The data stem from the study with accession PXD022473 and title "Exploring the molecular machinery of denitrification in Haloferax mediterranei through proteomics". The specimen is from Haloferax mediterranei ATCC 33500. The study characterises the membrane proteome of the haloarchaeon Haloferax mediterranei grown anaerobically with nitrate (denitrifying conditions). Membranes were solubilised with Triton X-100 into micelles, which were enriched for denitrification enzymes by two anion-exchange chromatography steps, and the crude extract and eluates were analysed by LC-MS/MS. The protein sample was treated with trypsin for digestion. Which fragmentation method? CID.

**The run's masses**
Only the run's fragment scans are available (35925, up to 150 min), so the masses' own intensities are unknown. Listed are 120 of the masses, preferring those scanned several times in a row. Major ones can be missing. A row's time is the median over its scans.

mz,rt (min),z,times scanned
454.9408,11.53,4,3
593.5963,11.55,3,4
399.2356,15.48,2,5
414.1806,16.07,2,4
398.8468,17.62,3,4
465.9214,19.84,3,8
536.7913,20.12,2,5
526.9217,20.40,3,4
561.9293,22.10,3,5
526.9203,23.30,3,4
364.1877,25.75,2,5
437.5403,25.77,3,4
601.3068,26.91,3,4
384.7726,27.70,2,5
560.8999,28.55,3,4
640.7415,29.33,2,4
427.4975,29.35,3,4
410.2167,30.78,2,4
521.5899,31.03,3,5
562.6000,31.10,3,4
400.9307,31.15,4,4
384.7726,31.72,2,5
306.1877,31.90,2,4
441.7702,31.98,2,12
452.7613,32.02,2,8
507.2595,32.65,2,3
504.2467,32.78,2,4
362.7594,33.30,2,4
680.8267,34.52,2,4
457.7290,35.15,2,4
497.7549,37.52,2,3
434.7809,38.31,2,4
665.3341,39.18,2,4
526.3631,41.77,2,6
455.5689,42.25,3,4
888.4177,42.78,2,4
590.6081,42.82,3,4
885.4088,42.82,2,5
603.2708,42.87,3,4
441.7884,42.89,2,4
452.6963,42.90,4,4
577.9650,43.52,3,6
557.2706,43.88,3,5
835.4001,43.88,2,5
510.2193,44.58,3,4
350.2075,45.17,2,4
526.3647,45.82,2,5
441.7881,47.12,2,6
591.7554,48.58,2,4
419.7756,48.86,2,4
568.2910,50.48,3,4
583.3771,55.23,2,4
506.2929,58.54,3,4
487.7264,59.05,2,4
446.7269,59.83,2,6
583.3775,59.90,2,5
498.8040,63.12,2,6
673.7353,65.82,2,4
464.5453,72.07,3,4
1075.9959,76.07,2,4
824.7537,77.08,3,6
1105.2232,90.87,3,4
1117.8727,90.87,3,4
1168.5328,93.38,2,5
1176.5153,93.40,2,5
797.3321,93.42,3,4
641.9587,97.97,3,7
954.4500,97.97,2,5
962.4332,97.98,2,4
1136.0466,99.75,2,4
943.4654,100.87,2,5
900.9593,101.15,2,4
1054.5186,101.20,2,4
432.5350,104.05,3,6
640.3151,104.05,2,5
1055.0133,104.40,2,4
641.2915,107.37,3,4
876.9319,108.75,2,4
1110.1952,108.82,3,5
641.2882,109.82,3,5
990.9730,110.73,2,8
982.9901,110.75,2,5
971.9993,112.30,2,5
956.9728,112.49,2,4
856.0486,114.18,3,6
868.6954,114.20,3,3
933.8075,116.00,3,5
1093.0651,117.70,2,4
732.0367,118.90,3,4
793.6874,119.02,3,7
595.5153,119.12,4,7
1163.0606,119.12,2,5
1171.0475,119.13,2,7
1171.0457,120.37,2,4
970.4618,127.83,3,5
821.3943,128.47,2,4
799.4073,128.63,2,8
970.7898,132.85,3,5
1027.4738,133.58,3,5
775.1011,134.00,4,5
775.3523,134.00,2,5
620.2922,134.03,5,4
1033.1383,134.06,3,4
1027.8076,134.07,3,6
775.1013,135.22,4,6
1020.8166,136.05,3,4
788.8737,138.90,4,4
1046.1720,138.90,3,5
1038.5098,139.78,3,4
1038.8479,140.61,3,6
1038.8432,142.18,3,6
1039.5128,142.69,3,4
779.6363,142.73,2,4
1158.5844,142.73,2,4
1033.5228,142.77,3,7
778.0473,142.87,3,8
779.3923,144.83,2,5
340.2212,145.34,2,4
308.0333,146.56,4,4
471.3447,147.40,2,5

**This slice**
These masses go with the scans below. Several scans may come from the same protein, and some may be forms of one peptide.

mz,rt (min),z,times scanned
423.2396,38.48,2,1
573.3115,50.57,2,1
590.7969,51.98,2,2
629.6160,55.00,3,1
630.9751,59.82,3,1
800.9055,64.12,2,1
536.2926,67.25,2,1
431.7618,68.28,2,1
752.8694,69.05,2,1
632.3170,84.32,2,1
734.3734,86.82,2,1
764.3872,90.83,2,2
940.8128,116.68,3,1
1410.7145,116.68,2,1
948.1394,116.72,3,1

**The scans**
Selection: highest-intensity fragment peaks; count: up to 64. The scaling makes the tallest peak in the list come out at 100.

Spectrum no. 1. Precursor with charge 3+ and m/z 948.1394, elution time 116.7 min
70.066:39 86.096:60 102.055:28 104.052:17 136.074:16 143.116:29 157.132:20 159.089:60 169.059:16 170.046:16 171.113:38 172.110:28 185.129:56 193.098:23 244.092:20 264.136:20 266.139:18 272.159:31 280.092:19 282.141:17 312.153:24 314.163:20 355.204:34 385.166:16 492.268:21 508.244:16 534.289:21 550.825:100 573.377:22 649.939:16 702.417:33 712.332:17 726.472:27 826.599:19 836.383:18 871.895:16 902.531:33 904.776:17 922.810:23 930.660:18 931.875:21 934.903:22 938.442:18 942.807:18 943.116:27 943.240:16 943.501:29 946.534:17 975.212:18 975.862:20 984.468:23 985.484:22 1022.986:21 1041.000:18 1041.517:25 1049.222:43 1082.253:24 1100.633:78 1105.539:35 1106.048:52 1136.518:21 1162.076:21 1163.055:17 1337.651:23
What each peak is:
ion	m/z
immonium P	70.066
immonium L/I	86.096
immonium E	102.055
a2+	143.116
immonium W	159.089
b2+	171.113
b3+	272.159
b4-H2O+	355.204
y10++	550.825
y5+	573.377
y6+	702.417
y8+	902.531
b9+	946.534
y17++	984.468
y18++	1041.000
y10+	1100.633
y19++	1105.539
y19++ iso1	1106.048
y20++	1162.076
Best match: AVTTFLELAQSDEWEPTTVEATILR with a sodium ion in place of a proton (+21.982 Da) (unlocalised)
Confidence: possible
From: DUF8159 domain-containing protein (HFX_2562, I3R7N3), if the peptide is right

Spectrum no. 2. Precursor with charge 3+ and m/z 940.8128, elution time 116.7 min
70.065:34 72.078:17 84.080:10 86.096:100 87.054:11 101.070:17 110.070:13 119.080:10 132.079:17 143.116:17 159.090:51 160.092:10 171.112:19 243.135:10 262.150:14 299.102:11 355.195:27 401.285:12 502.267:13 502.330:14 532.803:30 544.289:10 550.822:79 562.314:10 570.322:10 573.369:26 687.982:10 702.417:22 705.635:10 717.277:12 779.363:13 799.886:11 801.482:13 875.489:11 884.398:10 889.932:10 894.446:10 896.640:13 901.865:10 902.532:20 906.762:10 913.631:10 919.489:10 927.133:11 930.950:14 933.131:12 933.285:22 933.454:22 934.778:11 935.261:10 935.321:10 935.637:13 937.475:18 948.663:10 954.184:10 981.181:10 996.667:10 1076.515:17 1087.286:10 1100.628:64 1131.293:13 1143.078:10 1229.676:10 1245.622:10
What each peak is:
ion	m/z
immonium P	70.065
immonium V	72.078
immonium L/I	86.096
immonium Q	101.070
a2+	143.116
immonium W	159.090
immonium W iso1	160.092
b2+	171.112
int(LE)	243.135
b4-H2O+	355.195
y3+	401.285
b5-H2O+	502.267
y4+	502.330
y10++	550.822
y5+	573.369
y6+	702.417
y7+	801.482
b8+	875.489
y8+	902.532
y10+	1100.628
y11+	1229.676
Best match: AVTTFLELAQSDEWEPTTVEATILR
Confidence: probable
From: DUF8159 domain-containing protein (HFX_2562, I3R7N3)

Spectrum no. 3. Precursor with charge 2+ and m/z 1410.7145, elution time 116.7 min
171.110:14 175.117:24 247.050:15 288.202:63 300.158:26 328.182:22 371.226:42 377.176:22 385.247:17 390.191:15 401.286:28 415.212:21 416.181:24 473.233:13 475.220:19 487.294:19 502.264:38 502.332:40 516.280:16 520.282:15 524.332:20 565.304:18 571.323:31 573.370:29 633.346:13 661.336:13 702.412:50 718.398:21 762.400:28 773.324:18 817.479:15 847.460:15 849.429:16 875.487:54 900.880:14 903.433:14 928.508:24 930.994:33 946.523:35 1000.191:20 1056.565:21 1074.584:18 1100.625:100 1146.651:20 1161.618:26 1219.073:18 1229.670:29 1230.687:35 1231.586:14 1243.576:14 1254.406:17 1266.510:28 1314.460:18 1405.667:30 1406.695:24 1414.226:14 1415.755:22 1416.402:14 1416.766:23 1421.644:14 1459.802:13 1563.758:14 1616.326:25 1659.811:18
Same neutral mass as scan 2, at another charge and at about the same time. The peaks in common include scan 2's b2+, b8+, y3+, y4+, y5+, y6+, y10+ and y11+.
What each peak is:
ion	m/z
b2+	171.110
y1+	175.117
y2+	288.202
y3+	401.286
b5-H2O+	502.264
y4+	502.332
b5+	520.282
y5+	573.370
y6+	702.412
b7+	762.400
b8+	875.487
b9-H2O+	928.508
b9+	946.523
b10-H2O+	1056.565
b10+	1074.584
y10+	1100.625
b11+	1161.618
y11+	1229.670
b13+	1405.667
y12+	1415.755
y12+ iso1	1416.766
y14+	1659.811
Best match: AVTTFLELAQSDEWEPTTVEATILR
Confidence: confident
From: DUF8159 domain-containing protein (HFX_2562, I3R7N3)

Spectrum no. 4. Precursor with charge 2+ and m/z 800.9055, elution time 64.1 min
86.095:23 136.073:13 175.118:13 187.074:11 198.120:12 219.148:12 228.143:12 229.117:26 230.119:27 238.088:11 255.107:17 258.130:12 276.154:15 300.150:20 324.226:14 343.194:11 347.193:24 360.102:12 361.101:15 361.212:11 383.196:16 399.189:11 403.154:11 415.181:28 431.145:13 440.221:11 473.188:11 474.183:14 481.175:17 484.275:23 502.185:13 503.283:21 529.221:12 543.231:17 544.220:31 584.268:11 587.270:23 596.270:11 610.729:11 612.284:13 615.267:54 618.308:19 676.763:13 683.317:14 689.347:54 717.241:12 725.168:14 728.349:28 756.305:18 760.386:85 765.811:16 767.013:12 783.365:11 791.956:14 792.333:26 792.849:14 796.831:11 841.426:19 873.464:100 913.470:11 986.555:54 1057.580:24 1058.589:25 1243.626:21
What each peak is:
ion	m/z
immonium L/I	86.095
b2+	229.117
y2+	276.154
y3+	347.193
int(DED)	360.102
b4+	473.188
y5+	503.283
b5+	544.220
a6+	587.270
b6+	615.267
y6+	618.308
y7+	689.347
b7+	728.349
y8+	760.386
b8+	841.426
y9+	873.464
y10+	986.555
y11+	1057.580
y11+ iso1	1058.589
Best match: LDEDAALLAADGVAEK
Confidence: confident
From: Large ribosomal subunit protein uL15 (rplO, I3R7N7)

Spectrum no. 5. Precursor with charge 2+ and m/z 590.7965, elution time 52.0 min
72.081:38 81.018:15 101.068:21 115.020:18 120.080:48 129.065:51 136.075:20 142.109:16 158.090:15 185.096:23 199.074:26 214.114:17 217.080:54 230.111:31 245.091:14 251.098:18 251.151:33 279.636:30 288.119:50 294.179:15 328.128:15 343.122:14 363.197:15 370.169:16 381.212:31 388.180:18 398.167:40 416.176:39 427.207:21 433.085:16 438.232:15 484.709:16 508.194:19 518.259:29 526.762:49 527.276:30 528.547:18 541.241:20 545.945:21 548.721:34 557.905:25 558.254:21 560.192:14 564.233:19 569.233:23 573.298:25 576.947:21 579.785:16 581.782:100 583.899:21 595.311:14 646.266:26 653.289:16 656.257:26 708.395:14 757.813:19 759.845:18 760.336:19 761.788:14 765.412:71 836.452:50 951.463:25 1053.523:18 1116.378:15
What each peak is:
ion	m/z
immonium V	72.081
immonium F	120.080
b2+	129.065
b3+	230.111
int(ATD)	288.119
y2+	294.179
y3-H2O+	363.197
y3+	381.212
a5+	388.180
b5-H2O+	398.167
b5+	416.176
y10-NH3++	518.259
y10++	526.762
precursor-H2O++	581.782
y5+	595.311
y6+	708.395
y7+	765.412
y8+	836.452
y9+	951.463
Best match: GATDAGLDVSFK
Confidence: confident
From: Nucleotide pyrophosphatase (HFX_1590, I3R4Y6)

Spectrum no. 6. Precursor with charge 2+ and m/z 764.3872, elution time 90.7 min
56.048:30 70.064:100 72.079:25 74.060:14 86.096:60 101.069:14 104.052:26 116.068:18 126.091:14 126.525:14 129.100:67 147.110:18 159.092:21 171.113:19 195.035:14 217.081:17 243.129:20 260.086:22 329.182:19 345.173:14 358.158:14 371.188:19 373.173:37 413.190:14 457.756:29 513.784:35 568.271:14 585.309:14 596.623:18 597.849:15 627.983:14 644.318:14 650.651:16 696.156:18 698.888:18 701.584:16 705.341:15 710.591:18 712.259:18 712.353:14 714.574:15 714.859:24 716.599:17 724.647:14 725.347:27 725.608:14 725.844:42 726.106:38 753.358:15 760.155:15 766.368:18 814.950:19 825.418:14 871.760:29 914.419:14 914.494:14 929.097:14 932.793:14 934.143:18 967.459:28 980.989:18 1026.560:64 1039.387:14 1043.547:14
What each peak is: no ion series assigned
Best match: not identified

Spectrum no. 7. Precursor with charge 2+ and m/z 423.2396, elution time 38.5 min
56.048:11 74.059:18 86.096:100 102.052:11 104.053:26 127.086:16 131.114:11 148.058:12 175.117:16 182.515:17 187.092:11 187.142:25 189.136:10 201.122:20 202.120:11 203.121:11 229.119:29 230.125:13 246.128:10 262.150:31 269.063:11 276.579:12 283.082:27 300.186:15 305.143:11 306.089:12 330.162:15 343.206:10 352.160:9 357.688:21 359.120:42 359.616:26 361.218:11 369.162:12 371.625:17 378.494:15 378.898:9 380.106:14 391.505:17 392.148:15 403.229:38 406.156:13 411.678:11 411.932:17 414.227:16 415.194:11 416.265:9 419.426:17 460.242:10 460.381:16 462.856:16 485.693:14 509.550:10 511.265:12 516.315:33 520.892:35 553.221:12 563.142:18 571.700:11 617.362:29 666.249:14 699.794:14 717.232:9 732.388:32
What each peak is:
ion	m/z
immonium T	74.059
immonium L/I	86.096
y1+	175.117
a2+	201.122
b2+	229.119
b3+	330.162
y6-H2O++	357.688
y3+	403.229
y4+	516.315
y5+	617.362
y6+	732.388
Best match: LDTIIDR
Confidence: confident
From: Transcriptional regulator (troR, I3R2U3)

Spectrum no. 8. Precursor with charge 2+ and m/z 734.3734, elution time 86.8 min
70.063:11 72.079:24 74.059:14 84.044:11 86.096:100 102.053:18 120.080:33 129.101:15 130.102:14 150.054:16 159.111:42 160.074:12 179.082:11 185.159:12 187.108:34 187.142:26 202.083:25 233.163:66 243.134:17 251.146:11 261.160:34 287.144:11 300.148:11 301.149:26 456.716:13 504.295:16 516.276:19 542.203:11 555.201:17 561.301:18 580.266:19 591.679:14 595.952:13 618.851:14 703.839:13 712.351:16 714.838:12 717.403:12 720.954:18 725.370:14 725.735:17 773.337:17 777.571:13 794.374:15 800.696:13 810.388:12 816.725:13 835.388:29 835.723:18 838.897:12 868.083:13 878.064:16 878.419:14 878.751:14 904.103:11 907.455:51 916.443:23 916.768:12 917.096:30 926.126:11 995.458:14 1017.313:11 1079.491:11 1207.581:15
What each peak is:
ion	m/z
immonium V	72.079
immonium E-H2O	84.044
immonium L/I	86.096
immonium F	120.080
a2+	233.163
b2+	261.160
int(SNV)	301.149
b5+	561.301
y4+	580.266
precursor-H2O++	725.370
y6+	794.374
y7+	907.455
y10+	1207.581
Best match: FLSNVLDVEEFR
Confidence: probable
From: Transcriptional regulator (troR, I3R2U3)

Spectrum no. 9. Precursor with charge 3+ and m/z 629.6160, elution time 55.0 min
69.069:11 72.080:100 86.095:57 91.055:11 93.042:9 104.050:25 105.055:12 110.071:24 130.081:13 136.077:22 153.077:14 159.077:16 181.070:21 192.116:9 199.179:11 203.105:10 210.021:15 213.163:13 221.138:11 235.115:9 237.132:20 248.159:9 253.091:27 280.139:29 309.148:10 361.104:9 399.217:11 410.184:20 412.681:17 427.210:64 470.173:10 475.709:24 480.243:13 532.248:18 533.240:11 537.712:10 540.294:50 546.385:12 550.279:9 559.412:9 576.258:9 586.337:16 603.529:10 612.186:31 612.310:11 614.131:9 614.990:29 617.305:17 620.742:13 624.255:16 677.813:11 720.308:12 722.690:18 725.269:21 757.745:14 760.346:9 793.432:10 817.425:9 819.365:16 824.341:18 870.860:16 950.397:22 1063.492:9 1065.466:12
What each peak is:
ion	m/z
immonium V	72.080
immonium L/I	86.095
immonium H	110.071
b2+	253.091
y7++	410.184
b7++	412.681
y8++	475.709
y4+	480.243
y9++	532.248
b5+	612.186
y5+	617.305
b6+	725.269
y13++	760.346
y7+	819.365
b7+	824.341
b15++	870.860
y8+	950.397
y9+	1063.492
Best match: HDDEDIVIMSDHGFEK
Confidence: confident
From: Nucleotide pyrophosphatase (HFX_1590, I3R4Y6)

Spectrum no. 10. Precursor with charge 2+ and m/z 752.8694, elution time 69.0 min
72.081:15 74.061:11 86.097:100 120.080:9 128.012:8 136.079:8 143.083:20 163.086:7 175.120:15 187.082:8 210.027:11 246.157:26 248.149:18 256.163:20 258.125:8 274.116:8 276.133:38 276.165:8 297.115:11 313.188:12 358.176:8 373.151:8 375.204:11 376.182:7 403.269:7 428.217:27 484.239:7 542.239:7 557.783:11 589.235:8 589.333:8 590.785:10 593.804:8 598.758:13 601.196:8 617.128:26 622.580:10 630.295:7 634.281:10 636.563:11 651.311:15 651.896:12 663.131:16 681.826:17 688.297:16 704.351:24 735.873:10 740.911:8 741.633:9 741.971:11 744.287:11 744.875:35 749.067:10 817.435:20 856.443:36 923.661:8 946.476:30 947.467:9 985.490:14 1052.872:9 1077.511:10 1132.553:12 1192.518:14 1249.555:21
What each peak is:
ion	m/z
immonium T	74.061
immonium L/I	86.097
b2+	143.083
y1+	175.120
y2+	246.157
b3+	256.163
b4+	313.188
b5+	428.217
y5+	589.333
y12++	681.826
b7+	688.297
y6+	704.351
y7+	817.435
y8+	946.476
y9+	1077.511
y11+	1249.555
Best match: AALGDMELDETLAR
Confidence: confident
From: Phosphoesterase (hflC, I3R0L7)

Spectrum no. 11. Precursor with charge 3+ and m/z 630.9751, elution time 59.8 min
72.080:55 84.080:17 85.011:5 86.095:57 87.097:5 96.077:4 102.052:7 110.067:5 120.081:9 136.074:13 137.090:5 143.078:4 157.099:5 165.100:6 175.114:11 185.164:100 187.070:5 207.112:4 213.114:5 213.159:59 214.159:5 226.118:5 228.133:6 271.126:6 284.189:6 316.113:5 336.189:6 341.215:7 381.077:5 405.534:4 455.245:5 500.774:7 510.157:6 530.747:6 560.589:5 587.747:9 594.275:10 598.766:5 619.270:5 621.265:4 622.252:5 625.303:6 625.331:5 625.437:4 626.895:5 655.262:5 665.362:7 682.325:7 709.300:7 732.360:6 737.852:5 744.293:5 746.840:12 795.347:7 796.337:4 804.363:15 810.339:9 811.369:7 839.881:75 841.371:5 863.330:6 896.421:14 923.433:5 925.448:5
What each peak is:
ion	m/z
immonium V	72.080
immonium K-NH3	84.080
immonium L/I	86.095
immonium L/I iso1	87.097
immonium F	120.081
a2+	185.164
int(AD)	187.070
b2+	213.159
int(ADE)	316.113
y10++	530.747
y6+	594.275
precursor-NH3+++	625.303
y13++	682.325
y7+	709.300
b7+	732.360
y14-H2O++	737.852
y14++	746.840
y15-H2O++	795.347
y15++	804.363
y8+	810.339
y16++	839.881
y17++	896.421
y9+	923.433
Best match: VLADEGFVHLTDSGDSTK
Confidence: confident
From: Nucleotide pyrophosphatase (HFX_1590, I3R4Y6)

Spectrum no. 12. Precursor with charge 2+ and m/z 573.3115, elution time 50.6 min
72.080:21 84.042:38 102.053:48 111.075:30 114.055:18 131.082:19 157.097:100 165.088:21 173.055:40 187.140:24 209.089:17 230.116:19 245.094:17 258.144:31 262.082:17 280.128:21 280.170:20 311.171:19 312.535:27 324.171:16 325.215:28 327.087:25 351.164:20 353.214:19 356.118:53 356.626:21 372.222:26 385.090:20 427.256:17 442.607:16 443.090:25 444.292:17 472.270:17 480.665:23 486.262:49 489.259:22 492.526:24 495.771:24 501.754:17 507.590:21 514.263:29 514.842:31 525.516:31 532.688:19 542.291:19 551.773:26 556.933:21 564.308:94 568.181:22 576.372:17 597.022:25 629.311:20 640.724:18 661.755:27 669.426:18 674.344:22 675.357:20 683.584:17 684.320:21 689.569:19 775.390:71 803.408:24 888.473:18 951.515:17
What each peak is:
ion	m/z
immonium V	72.080
b2+	157.097
b3+	258.144
b4-H2O+	353.214
y4+	444.292
b5+	472.270
y9-H2O++	486.262
y5-NH3+	542.291
precursor-H2O++	564.308
y6+	674.344
b7-H2O+	684.320
y7+	775.390
y8+	888.473
Best match: GVTLTDDGIVR
Confidence: confident
From: Transcriptional regulator (troR, I3R2U3)

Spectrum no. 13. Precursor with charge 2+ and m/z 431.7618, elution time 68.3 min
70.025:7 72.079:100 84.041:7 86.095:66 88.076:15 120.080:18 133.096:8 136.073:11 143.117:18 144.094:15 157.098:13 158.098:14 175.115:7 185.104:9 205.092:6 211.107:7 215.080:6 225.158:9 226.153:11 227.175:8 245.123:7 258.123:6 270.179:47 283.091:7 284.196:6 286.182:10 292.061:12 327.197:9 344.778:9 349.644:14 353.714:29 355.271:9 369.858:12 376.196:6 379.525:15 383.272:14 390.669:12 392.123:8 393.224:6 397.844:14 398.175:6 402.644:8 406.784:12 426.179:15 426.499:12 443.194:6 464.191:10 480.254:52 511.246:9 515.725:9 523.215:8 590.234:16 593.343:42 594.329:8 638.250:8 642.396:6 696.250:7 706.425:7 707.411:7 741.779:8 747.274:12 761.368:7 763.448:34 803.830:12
What each peak is:
ion	m/z
immonium V	72.079
immonium L/I	86.095
immonium F	120.080
b2+	157.098
int(LL)	227.175
b3+	270.179
int(GLL)	284.196
y6++	353.714
a4+	355.271
y3-NH3+	376.196
b4+	383.272
y3+	393.224
y4+	480.254
y5+	593.343
y6+	706.425
y7+	763.448
Best match: VGLLSFAR
Confidence: confident
From: Nucleotide pyrophosphatase (HFX_1590, I3R4Y6)

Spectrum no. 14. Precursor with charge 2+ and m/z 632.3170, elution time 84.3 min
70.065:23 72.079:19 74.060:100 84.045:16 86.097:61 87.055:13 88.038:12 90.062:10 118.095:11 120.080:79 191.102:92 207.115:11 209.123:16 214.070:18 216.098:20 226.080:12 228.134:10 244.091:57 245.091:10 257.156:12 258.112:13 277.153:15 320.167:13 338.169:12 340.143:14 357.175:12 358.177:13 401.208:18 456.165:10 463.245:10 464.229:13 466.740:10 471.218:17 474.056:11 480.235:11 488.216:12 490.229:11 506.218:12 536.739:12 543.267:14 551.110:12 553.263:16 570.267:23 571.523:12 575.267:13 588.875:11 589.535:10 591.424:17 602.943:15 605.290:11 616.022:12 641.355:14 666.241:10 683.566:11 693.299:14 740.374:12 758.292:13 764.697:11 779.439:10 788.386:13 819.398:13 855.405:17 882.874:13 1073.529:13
What each peak is:
ion	m/z
immonium V	72.079
immonium T	74.060
immonium E-H2O	84.045
immonium L/I	86.097
a1+	87.055
immonium D	88.038
immonium F	120.080
y2+	191.102
a2+	216.098
b2-H2O+	226.080
b2+	244.091
y3+	338.169
b3+	357.175
b4+	471.218
y5-H2O+	506.218
b5-NH3+	553.263
b10+	1073.529
Best match: NELNVVADAFTA
Confidence: confident
From: Large ribosomal subunit protein uL15 (rplO, I3R7N7)

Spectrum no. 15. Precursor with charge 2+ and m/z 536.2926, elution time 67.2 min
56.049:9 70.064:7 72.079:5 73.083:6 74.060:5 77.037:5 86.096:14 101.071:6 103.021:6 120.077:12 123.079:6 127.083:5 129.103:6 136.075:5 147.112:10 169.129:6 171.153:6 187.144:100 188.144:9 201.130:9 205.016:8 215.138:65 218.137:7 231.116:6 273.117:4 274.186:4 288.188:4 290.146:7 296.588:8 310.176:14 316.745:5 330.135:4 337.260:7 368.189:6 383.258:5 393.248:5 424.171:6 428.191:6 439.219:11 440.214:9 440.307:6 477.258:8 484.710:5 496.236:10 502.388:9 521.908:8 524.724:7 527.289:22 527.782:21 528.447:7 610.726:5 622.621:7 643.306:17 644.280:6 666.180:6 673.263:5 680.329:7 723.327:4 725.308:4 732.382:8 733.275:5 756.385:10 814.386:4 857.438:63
What each peak is:
ion	m/z
a1+	74.060
immonium L/I	86.096
y1-H2O+	129.103
immonium Y	136.075
y1+	147.112
a2+	187.144
b2+	215.138
a3+	288.188
y2+	310.176
y3+	439.219
y8-NH3++	477.258
y4+	496.236
precursor-H2O++	527.289
precursor-NH3++	527.782
y5+	643.306
y6+	756.385
y7+	857.438
Best match: TLTIFGEYK
Confidence: confident
From: Phosphoesterase (hflC, I3R0L7)

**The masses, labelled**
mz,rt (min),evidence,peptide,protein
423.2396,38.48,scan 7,LDTIIDR,troR
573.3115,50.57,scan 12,GVTLTDDGIVR,troR
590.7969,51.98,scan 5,GATDAGLDVSFK,Nucleotide pyrophosphatase (I3R4Y6)
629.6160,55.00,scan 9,HDDEDIVIMSDHGFEK,Nucleotide pyrophosphatase (I3R4Y6)
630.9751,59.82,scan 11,VLADEGFVHLTDSGDSTK,Nucleotide pyrophosphatase (I3R4Y6)
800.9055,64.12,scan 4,LDEDAALLAADGVAEK,rplO
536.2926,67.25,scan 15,TLTIFGEYK,hflC
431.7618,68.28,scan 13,VGLLSFAR,Nucleotide pyrophosphatase (I3R4Y6)
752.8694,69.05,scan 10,AALGDMELDETLAR,hflC
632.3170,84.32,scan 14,NELNVVADAFTA,rplO
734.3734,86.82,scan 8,FLSNVLDVEEFR,troR
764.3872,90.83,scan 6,unassigned,-
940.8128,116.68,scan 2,AVTTFLELAQSDEWEPTTVEATILR,DUF8159 domain-containing protein (I3R7N3)
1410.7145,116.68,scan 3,AVTTFLELAQSDEWEPTTVEATILR,DUF8159 domain-containing protein (I3R7N3)
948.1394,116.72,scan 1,AVTTFLELAQSDEWEPTTVEATILR with a sodium ion in place of a proton (+21.982 Da) (unlocalised) (only a guess),"DUF8159 domain-containing protein (I3R7N3), if the peptide is right"

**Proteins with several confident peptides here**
- Scans 4 and 14: 2 peptides of Large ribosomal subunit protein uL15 (rplO, I3R7N7). These scans cover residues 70-85 and 117-128 of its 168 residues.
- Scans 5, 9, 11 and 13: 4 peptides of Nucleotide pyrophosphatase (HFX_1590, I3R4Y6). These scans cover residues 229-244, 254-271, 288-295 and 365-376 of its 515 residues.
- Scans 7, 8 and 12: 3 peptides of Transcriptional regulator (troR, I3R2U3). These scans cover residues 58-68, 82-93 and 111-117 of its 150 residues.
- Scans 10 and 15: 2 peptides of Phosphoesterase (hflC, I3R0L7). These scans cover residues 90-98 and 177-190 of its 405 residues.